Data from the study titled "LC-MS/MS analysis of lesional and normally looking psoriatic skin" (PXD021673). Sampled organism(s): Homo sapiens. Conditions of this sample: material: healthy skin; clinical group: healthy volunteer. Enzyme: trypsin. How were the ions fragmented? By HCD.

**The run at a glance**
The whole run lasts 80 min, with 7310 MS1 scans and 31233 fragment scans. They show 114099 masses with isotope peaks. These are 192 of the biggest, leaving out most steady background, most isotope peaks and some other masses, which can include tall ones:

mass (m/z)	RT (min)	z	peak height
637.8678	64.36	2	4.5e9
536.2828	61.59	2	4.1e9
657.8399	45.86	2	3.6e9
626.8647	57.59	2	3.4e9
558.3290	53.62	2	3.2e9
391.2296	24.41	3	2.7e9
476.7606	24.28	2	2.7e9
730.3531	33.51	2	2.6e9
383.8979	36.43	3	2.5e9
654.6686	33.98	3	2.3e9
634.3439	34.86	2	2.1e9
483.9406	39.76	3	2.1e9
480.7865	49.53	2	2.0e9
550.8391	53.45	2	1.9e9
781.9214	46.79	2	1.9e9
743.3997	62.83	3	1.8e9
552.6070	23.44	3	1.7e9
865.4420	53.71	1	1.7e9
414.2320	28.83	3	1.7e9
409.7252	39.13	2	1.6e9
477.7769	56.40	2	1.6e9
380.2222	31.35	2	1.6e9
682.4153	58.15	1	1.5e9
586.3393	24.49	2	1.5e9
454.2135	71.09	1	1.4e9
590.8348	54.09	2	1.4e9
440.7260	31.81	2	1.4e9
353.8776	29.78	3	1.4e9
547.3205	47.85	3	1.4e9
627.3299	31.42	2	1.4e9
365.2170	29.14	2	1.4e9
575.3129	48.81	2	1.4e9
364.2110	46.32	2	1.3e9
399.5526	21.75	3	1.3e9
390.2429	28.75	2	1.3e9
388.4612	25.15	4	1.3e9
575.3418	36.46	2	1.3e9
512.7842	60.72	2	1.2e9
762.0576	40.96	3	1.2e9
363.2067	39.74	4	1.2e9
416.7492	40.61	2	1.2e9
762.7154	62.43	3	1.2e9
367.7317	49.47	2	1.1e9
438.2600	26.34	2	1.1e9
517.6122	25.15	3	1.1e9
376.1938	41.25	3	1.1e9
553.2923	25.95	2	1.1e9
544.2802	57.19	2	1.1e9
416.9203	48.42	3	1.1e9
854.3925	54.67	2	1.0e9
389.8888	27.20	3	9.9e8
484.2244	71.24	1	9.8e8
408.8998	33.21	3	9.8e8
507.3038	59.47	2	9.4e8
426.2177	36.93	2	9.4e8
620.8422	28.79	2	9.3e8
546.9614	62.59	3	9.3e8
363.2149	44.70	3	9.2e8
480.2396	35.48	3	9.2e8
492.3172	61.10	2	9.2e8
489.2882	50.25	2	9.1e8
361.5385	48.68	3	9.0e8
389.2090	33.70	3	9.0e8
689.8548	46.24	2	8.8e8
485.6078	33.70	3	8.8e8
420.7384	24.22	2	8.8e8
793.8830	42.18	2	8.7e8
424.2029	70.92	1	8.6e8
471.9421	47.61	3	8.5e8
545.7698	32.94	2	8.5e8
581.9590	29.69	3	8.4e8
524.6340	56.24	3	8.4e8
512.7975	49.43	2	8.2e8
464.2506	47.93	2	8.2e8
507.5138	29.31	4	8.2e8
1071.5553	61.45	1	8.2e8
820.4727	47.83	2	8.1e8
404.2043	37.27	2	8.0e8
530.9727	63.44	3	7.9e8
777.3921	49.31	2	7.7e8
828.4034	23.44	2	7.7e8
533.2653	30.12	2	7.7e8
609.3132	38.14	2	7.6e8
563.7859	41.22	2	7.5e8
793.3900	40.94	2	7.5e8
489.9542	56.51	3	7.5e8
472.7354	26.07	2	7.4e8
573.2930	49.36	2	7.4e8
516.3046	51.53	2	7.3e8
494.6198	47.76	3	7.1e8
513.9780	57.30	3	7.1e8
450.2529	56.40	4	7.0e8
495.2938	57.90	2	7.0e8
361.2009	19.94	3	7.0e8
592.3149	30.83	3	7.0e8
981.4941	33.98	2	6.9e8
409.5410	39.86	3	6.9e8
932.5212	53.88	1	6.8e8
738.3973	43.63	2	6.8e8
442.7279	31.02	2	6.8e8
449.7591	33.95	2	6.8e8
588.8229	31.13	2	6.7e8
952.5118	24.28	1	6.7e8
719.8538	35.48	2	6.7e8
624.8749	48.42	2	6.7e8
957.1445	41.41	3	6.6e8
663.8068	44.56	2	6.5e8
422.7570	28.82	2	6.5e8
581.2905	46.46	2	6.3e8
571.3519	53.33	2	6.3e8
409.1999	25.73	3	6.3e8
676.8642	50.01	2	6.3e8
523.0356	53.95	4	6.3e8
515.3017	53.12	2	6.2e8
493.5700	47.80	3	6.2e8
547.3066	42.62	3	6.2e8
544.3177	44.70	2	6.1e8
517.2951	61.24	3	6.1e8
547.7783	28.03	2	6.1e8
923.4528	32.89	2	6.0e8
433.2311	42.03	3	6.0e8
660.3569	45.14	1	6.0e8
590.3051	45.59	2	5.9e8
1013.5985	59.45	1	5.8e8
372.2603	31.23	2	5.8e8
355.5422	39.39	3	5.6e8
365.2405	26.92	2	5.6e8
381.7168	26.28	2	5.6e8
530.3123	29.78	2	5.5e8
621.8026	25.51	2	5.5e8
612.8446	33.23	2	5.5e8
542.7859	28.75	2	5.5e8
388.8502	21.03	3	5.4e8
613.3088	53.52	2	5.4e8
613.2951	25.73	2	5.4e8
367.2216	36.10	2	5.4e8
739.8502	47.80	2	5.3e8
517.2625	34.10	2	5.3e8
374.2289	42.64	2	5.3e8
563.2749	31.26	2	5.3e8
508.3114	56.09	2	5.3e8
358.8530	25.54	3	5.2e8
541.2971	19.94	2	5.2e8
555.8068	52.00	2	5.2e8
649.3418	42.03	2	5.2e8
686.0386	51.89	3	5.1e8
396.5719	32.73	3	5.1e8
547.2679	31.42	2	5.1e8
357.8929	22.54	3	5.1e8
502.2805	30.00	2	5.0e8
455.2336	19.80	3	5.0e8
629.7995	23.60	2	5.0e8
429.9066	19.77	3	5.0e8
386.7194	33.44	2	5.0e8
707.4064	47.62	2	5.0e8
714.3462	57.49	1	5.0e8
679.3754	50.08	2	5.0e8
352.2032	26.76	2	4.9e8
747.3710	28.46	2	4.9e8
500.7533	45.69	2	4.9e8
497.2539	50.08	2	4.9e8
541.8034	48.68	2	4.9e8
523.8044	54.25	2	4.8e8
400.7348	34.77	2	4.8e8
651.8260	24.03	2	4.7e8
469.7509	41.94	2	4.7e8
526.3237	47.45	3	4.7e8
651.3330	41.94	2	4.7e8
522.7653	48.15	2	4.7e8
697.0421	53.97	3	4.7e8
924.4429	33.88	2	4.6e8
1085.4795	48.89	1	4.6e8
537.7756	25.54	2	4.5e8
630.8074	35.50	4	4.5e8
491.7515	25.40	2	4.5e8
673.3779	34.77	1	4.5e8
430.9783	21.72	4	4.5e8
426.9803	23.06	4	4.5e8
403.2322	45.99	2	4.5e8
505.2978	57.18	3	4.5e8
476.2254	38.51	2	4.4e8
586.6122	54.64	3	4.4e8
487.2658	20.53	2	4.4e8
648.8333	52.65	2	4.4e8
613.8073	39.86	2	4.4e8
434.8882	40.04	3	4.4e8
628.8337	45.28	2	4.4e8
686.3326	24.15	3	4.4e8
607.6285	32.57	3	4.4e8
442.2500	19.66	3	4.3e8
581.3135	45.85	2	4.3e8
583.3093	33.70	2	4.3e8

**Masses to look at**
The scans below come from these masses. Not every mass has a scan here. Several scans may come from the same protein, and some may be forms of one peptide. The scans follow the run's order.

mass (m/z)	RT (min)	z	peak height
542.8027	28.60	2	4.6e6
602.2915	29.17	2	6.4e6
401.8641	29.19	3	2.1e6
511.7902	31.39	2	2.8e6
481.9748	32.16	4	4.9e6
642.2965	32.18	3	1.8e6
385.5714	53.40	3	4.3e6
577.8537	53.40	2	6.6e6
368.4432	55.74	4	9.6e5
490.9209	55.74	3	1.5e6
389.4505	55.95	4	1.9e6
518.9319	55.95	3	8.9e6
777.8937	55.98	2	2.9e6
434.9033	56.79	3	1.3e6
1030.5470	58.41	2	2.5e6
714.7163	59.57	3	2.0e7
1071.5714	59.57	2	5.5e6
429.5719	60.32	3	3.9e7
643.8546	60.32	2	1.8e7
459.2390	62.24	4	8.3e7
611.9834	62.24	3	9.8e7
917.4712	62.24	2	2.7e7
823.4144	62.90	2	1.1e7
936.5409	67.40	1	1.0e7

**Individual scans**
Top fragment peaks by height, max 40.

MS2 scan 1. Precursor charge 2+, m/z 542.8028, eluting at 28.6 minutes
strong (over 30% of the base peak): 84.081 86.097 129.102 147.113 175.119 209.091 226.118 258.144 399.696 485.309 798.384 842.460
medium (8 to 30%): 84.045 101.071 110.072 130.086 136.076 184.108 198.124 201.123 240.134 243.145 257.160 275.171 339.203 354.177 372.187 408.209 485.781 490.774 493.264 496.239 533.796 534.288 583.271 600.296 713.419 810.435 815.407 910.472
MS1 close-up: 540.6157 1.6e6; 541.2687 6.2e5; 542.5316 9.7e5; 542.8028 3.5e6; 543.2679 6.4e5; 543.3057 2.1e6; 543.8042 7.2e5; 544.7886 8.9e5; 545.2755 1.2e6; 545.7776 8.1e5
Peak annotations: no ion series assigned
Candidate: unidentified

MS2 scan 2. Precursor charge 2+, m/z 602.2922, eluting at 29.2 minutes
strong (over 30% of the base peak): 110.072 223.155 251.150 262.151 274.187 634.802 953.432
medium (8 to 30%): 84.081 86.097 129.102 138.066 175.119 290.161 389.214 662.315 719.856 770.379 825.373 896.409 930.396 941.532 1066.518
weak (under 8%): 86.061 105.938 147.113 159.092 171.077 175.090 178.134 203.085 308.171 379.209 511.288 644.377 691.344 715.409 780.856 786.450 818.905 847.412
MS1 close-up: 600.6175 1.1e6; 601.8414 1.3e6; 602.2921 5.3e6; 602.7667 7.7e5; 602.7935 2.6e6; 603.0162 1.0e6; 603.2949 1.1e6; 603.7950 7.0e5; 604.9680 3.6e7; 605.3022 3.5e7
Peak annotations:
  86.10 imm. L/I
  110.07 imm. H
  175.12 y1+
  223.16 a2+
  251.15 b2+
  274.19 y2+
  290.16 b3-H2O+
  308.17 b3+
  379.21 b4+
  389.21 y3+
  662.32 y6+
  825.37 y7+
  896.41 y8+
  930.40 b9+
  953.43 y9+
  1066.52 y10+
Candidate: HLGAYTGDDVR [0.99]

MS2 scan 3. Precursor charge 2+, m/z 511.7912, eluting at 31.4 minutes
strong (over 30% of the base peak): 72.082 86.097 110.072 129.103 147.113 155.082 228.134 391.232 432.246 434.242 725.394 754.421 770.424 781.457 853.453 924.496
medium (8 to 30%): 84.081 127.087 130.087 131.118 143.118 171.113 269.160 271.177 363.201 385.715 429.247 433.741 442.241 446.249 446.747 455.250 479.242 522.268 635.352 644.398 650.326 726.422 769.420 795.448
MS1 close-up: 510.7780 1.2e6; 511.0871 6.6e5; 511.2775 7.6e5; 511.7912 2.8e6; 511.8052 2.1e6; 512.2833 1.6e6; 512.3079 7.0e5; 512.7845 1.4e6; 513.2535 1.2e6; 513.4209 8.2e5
Peak annotations:
  72.08 imm. V
  86.10 imm. L/I
  110.07 imm. H
  228.13 b2+
  269.16 y2+
  726.42 a6+
  754.42 b6+
  795.45 y6+
Candidate: VQLREQHL [0.30]

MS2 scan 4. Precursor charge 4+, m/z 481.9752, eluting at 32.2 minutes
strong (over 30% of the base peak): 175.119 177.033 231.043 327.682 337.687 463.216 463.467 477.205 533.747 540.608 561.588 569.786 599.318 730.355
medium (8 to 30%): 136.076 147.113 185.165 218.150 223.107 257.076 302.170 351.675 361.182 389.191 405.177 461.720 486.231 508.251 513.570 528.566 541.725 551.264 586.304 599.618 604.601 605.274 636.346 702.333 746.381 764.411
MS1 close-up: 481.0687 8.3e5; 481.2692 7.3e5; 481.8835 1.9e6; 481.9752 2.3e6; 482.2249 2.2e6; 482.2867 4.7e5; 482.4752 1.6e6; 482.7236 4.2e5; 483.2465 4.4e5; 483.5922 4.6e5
Peak annotations:
  175.12 y1+
  185.17 a2+
  302.17 y5++
  337.69 y6++
  486.23 VRDD internal
  541.73 y7++
  586.30 y5-NH3+
  599.32 b5+
  604.60 y13+++
  730.36 b6+
Candidate: IVRDDMLC(+305.07)AGNTRR [0.90]

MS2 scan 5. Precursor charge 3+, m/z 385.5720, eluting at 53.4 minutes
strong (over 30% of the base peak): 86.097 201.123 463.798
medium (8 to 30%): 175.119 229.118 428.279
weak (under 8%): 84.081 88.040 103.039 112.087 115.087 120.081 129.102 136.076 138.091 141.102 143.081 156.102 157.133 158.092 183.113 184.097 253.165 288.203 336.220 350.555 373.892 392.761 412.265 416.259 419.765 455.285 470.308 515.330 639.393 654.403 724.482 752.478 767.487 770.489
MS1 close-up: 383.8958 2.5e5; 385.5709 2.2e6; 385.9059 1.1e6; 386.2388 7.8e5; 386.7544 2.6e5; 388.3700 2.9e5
Peak annotations:
  86.10 imm. L/I
  88.04 a1+
  112.09 imm. R-NH3
  115.09 AA-CO internal
  143.08 AA internal
  158.09 y1-NH3+
  175.12 y1+
  201.12 a2+
  229.12 b2+
  288.20 y2+
  336.22 y5++
  392.76 y6++
  412.27 AALR internal
  416.26 y3+
  419.77 y7-NH3++
  428.28 y7++
  455.29 y8-NH3++
  463.80 y8++
  515.33 y4+
  654.40 y5-NH3+
  767.49 y6-NH3+
Candidate: DLAALRVQLR [0.99]

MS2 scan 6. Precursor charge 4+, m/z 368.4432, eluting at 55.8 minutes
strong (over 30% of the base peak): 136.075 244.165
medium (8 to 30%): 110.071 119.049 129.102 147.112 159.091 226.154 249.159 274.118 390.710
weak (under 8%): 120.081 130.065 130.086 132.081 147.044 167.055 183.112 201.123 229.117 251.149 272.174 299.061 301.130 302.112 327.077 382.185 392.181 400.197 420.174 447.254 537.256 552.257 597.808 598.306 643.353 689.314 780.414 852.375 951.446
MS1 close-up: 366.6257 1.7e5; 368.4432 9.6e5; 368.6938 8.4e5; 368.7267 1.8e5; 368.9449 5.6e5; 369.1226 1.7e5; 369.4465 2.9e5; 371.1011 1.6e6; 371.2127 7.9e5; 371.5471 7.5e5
Peak annotations:
  110.07 imm. H
  129.10 y1-H2O+
  130.09 y1-NH3+
  136.08 imm. Y
  147.11 y1+
  159.09 imm. W
  201.12 LD-CO internal
  226.15 y2-H2O+
  229.12 LD internal
  244.17 y2+
  249.16 a2+
  251.15 IH internal
  274.12 DW-CO internal
  301.13 HY internal
  302.11 DW internal
  390.71 y6++
  392.18 b3+
  400.20 HYV internal
  447.25 y7++
  537.26 HHYV internal
  552.26 DWIH internal
  597.81 y9++
  598.31 y9++ isotope
  643.35 y5+
  780.41 y6+
Candidate: YLDWIHHYVPK [0.99]

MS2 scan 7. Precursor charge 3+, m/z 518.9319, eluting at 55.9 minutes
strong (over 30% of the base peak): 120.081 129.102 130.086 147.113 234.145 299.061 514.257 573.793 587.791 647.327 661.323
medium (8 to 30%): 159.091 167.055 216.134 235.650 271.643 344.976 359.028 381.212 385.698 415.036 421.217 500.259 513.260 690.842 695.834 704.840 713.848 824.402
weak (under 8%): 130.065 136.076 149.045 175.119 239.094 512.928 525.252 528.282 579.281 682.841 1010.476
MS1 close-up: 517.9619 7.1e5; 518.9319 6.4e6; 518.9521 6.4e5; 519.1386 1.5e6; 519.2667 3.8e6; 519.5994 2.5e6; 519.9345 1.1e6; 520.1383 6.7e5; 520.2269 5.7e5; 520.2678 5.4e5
Peak annotations:
  120.08 imm. F
  129.10 y1-H2O+
  130.09 y1-NH3+
  147.11 y1+
  159.09 imm. W
  216.13 y2-H2O+
  234.15 y2+
  271.64 b4++
  381.21 y3+
  385.70 b6++
  421.22 b7++
  512.93 precursor-H2O+++
  513.26 precursor-NH3+++
  514.26 b8++
  525.25 b4-NH3+
  528.28 y4+
  579.28 b9-NH3++
  587.79 b9++
  661.32 b10++
  695.83 b11-H2O++
  704.84 b11++
  824.40 b7-NH3+
  1010.48 b8-NH3+
Candidate: NRRDVEAWFFSK [0.99]

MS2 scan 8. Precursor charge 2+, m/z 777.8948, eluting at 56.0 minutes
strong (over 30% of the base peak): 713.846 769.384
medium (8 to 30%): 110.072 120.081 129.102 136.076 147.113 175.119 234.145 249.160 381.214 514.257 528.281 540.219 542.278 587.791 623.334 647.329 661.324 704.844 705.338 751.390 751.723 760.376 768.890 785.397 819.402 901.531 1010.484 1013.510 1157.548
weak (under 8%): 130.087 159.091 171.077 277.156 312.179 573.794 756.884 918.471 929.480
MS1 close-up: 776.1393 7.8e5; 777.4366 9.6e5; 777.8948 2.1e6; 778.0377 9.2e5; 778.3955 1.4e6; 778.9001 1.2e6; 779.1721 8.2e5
The same neutral mass as scan 7, in a different charge state and at about the same time. The peaks in common include scan 7's b8++, b9++, b10++, b11++, y1+, y2+, y3+ and y4+.
Peak annotations:
  120.08 imm. F
  129.10 y1-H2O+
  130.09 y1-NH3+
  147.11 y1+
  159.09 imm. W
  234.15 y2+
  381.21 y3+
  514.26 b8++
  528.28 y4+
  542.28 b4+
  587.79 b9++
  623.33 b5-H2O+
  661.32 b10++
  704.84 b11++
  768.89 precursor-H2O++
  769.38 precursor-NH3++
  785.40 y6+
  1010.48 b8-NH3+
  1013.51 y8+
  1157.55 b9-NH3+
Candidate: NRRDVEAWFFSK [0.99]

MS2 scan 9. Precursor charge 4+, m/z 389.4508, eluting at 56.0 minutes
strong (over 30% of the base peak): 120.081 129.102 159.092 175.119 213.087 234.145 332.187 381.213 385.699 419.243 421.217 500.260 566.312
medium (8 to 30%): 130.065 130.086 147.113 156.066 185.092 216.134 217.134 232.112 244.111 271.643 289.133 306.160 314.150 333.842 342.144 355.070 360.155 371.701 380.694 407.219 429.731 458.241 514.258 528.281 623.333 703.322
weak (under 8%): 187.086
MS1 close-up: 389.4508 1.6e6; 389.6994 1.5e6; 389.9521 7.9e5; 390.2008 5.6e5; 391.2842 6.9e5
The same neutral mass as scan 7, at another charge and at about the same time. The peaks in common include that scan's b4++, b6++, b7++, b8++, y1+, y2+, y3+ and y4+.
Peak annotations:
  120.08 imm. F
  129.10 y1-H2O+
  130.09 y1-NH3+
  147.11 y1+
  159.09 imm. W
  216.13 y2-H2O+
  234.15 y2+
  271.64 b4++
  381.21 y3+
  385.70 b6++
  421.22 b7++
  514.26 b8++
  528.28 y4+
  623.33 b5-H2O+
Candidate: NRRDVEAWFFSK [0.99]

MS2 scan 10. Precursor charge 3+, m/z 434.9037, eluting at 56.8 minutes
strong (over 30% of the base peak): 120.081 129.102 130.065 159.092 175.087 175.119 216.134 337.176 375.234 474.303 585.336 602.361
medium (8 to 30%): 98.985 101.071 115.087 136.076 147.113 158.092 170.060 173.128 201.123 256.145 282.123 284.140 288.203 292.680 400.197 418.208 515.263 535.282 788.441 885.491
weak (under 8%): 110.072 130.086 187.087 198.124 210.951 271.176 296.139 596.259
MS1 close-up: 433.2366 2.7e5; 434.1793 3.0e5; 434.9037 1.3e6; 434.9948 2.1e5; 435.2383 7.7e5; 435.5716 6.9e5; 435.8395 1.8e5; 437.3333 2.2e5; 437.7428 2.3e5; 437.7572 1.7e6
Peak annotations:
  101.07 imm. Q
  158.09 y1-NH3+
  159.09 imm. W
  173.13 SL-CO internal
  175.12 y1+
  198.12 b2-H2O+
  201.12 SL internal
  216.13 b2+
  256.15 PW-CO internal
  271.18 y2-NH3+
  284.14 PW internal
  288.20 y2+
  292.68 y5-H2O++
  375.23 y3+
  400.20 b3-H2O+
  418.21 b3+
  474.30 y4+
  515.26 b4+
  535.28 y8-H2O++
  585.34 y5-NH3+
  602.36 y5+
  788.44 y6+
  885.49 y7+
Candidate: SKW(+15.99)PWQVSLR [0.90]

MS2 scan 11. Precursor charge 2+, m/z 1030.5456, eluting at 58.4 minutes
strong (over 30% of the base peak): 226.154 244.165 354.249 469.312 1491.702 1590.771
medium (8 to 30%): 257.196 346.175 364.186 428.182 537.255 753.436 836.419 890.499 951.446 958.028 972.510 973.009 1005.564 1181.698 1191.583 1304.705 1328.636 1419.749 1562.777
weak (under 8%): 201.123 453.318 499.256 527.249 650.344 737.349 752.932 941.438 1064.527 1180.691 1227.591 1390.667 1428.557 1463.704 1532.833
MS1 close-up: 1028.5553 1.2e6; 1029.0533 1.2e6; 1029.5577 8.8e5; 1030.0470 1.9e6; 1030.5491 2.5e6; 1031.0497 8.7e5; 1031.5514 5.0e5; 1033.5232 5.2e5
Peak annotations:
  201.12 b2+
  226.15 y2-H2O+
  244.17 y2+
  257.20 KK internal
  346.18 b3-H2O+
  354.25 y3-H2O+
  364.19 b3+
  428.18 TYY internal
  453.32 VPKK internal
  469.31 y4+
  499.26 a4+
  527.25 b4+
  537.26 HHYV internal
  737.35 b6-H2O+
  941.44 b7+
  972.51 b15++
  973.01 b15++ isotope
  1005.56 y8+
  1191.58 b9+
  1328.64 b10+
  1419.75 y11+
  1463.70 a11+
  1491.70 b11+
  1532.83 y12+
  1562.78 a12+
  1590.77 b12+
Candidate: VTYYLDWIHHYVPKKP isolated at M+1 [0.99]

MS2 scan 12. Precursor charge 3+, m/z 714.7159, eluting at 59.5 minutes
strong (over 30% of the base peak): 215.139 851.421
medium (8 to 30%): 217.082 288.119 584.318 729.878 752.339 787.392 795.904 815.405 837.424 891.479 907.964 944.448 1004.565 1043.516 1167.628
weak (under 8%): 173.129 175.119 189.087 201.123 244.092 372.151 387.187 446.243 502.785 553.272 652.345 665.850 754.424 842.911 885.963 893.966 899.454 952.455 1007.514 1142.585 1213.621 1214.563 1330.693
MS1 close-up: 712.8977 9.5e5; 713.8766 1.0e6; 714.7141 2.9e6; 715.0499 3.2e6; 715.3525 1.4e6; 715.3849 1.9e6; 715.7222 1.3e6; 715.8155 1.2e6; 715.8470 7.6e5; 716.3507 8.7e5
Peak annotations:
  215.14 y2+
  244.09 QD internal
  372.15 QDQ internal
  446.24 b7++
  502.79 b8++
  584.32 b9++
  665.85 b10++
  729.88 b11++
  754.42 b6+
  787.39 b12++
  842.91 b13-NH3++
  851.42 b13++
  891.48 b7+
  899.45 b14-NH3++
  907.96 b14++
  1004.57 b8+
  1167.63 b9+
  1330.69 b10+
Candidate: VQLREQHLYYQDQLLPV [0.99]

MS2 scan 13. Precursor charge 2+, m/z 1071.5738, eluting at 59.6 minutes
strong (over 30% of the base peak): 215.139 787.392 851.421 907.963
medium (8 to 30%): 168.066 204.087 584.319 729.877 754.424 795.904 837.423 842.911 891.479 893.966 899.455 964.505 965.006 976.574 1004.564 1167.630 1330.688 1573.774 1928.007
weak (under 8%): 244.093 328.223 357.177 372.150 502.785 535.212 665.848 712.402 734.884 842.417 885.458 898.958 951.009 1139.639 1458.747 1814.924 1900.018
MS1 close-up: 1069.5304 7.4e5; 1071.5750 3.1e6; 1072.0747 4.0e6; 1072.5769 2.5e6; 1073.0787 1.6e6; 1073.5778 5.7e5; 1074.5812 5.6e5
The same neutral mass as scan 12, in a different charge state and at about the same time. The peaks in common include that scan's b9++, b10+, b10++, b11++, b12++, b13++, b14++ and y2+.
Peak annotations:
  215.14 y2+
  244.09 QD internal
  328.22 y3+
  357.18 DQL internal
  372.15 QDQ internal
  502.79 b8++
  535.21 YQDQ internal
  584.32 b9++
  665.85 b10++
  729.88 b11++
  754.42 b6+
  787.39 b12++
  842.42 b13-H2O++
  842.91 b13-NH3++
  851.42 b13++
  891.48 b7+
  898.96 b14-H2O++
  899.46 b14-NH3++
  907.96 b14++
  964.51 b15++
  965.01 b15++ isotope
  976.57 a8+
  1004.56 b8+
  1139.64 a9+
  1167.63 b9+
  1330.69 b10+
  1458.75 b11+
  1573.77 b12+
  1814.92 b14+
  1900.02 a15+
  1928.01 b15+
Candidate: VQLREQHLYYQDQLLPV [0.99]

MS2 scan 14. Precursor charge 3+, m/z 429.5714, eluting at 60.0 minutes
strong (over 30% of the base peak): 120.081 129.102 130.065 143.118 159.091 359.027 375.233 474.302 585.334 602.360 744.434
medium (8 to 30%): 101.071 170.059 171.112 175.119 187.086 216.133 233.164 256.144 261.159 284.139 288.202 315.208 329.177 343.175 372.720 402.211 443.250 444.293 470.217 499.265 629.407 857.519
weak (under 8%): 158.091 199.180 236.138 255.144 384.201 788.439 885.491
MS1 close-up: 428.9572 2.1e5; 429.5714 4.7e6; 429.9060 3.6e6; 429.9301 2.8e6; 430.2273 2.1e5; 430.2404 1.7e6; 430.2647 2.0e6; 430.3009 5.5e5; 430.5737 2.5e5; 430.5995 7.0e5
Against scan 10, this peptide measures about 16.00 Da lighter. Recurring here: scan 10's b2+, y1+, y2+, y3+, y4+, y5+, y6+ and y7+. Moved by the same mass: scan 10's b3+ to 402.21, b4+ to 499.27.
Peak annotations:
  101.07 imm. Q
  158.09 y1-NH3+
  159.09 imm. W
  175.12 y1+
  216.13 b2+
  256.14 WP-CO internal
  284.14 WP internal
  288.20 y2+
  343.18 b5++
  375.23 y3+
  384.20 b3-H2O+
  402.21 b3+
  443.25 y7++
  470.22 WPW internal
  474.30 y4+
  499.27 b4+
  585.33 y5-NH3+
  602.36 y5+
  788.44 y6+
  885.49 y7+
Candidate: SKWPWQVSLR [0.99]

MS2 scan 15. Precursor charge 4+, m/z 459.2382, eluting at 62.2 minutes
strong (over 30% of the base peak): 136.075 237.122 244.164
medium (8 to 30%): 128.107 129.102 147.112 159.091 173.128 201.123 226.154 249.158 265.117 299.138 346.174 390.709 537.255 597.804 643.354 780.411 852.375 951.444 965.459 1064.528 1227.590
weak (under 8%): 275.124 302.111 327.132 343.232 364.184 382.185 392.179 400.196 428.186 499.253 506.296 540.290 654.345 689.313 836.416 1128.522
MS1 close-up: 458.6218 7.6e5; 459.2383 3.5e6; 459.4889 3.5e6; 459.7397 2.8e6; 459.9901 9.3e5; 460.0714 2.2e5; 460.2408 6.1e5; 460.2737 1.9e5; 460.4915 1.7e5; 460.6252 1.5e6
Relative to scan 6, the neutral mass is about 363.18 Da heavier. Recurring here: that scan's y1+, y2+, y5+, y6+, y6++ and y9++.
Peak annotations:
  129.10 y1-H2O+
  136.08 imm. Y
  147.11 y1+
  159.09 imm. W
  173.13 a2+
  201.12 b2+
  226.15 y2-H2O+
  237.12 TY-CO internal
  244.16 y2+
  265.12 TY internal
  275.12 HH internal
  299.14 YY-CO internal
  302.11 DW internal
  327.13 YY internal
  343.23 y3+
  346.17 b3-H2O+
  364.18 b3+
  390.71 y6++
  392.18 YLD internal
  400.20 HYV internal
  506.30 y4+
  537.26 HHYV internal
  540.29 y8++
  597.80 y9++
  643.35 y5+
  654.35 y10++
  780.41 y6+
Candidate: VTYYLDWIHHYVPK [0.99]

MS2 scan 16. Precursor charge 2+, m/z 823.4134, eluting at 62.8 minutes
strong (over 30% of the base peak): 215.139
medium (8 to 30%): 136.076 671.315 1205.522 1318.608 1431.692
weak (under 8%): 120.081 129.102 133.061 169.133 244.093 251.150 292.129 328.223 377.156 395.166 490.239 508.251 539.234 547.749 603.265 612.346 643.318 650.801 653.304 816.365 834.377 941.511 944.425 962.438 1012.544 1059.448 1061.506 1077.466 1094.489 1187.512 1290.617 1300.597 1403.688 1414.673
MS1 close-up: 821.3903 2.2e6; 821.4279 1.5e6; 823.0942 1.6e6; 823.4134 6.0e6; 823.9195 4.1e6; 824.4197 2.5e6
Compared with scan 12, this peptide measures about 496.31 Da lighter. Recurring here: scan 12's y2+. Moved by the same mass, divided by the ion's charge: scan 12's b7+ to 395.17 (b3+ here), b8+ to 508.25 (b4+ here), b9+ to 671.32 (b5+ here), b10+ to 834.38 (b6+ here), b12++ to 539.23 (b8++ here).
Peak annotations:
  136.08 imm. Y
  215.14 y2+
  244.09 QD internal
  251.15 HL internal
  292.13 YQ internal
  328.22 y3+
  377.16 b3-H2O+
  395.17 b3+
  490.24 b4-H2O+
  508.25 b4+
  539.23 b8++
  603.27 b9++
  643.32 a5+
  650.80 b10-H2O++
  653.30 b5-H2O+
  671.32 b5+
  816.37 b6-H2O+
  834.38 b6+
  944.43 b7-H2O+
  962.44 b7+
  1059.45 b8-H2O+
  1077.47 b8+
  1187.51 b9-H2O+
  1205.52 b9+
  1290.62 a10+
  1300.60 b10-H2O+
  1318.61 b10+
  1403.69 a11+
  1414.67 b11-NH3+
  1431.69 b11+
Candidate: EQHLYYQDQLLPV [0.99]

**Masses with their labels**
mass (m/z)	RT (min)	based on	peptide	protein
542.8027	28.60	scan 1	unassigned	-
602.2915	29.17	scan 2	HLGAYTGDDVR	TPSB2 (or a close relative)
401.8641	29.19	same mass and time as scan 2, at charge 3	HLGAYTGDDVR	TPSB2 (or a close relative)
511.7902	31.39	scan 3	VQLREQHL (only a guess)	TPSB2 (or a close relative), if the peptide is right
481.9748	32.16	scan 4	IVRDDMLC(+305.07)AGNTRR	TPSB2 (or a close relative)
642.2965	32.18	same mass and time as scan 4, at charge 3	IVRDDMLC(+305.07)AGNTRR	TPSB2 (or a close relative)
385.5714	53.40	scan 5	DLAALRVQLR	TPSB2 (or a close relative)
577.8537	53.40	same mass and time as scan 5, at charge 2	DLAALRVQLR	TPSB2 (or a close relative)
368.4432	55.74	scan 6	YLDWIHHYVPK	TPSB2 (or a close relative)
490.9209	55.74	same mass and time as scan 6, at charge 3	YLDWIHHYVPK	TPSB2 (or a close relative)
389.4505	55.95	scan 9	NRRDVEAWFFSK	KRT15 (or a close relative)
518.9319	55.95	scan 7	NRRDVEAWFFSK	KRT15 (or a close relative)
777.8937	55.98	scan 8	NRRDVEAWFFSK	KRT15 (or a close relative)
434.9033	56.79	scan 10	SKW(+15.99)PWQVSLR	TPSB2 (or a close relative)
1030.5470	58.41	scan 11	VTYYLDWIHHYVPKKP isolated at M+1	TPSB2 (or a close relative)
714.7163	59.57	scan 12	VQLREQHLYYQDQLLPV	TPSB2 (or a close relative)
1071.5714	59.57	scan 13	VQLREQHLYYQDQLLPV	TPSB2 (or a close relative)
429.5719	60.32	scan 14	SKWPWQVSLR	TPSB2 (or a close relative)
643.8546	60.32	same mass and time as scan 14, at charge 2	SKWPWQVSLR	TPSB2 (or a close relative)
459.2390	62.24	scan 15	VTYYLDWIHHYVPK	TPSB2 (or a close relative)
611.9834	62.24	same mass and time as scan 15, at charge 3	VTYYLDWIHHYVPK	TPSB2 (or a close relative)
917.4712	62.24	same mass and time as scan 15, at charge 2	VTYYLDWIHHYVPK	TPSB2 (or a close relative)
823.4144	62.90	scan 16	EQHLYYQDQLLPV	TPSB2 (or a close relative)
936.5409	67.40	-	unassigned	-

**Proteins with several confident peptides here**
- Scans 2, 4, 5, 6, 10, 11, 12, 13, 14, 15 and 16: 9 peptides of Tryptase beta-2 (TPSB2, P20231). These scans cover residues 40-49, 82-104, 193-217 and 260-275 of its 275 residues. Each could also come from a close relative. Scan 3 may belong here too.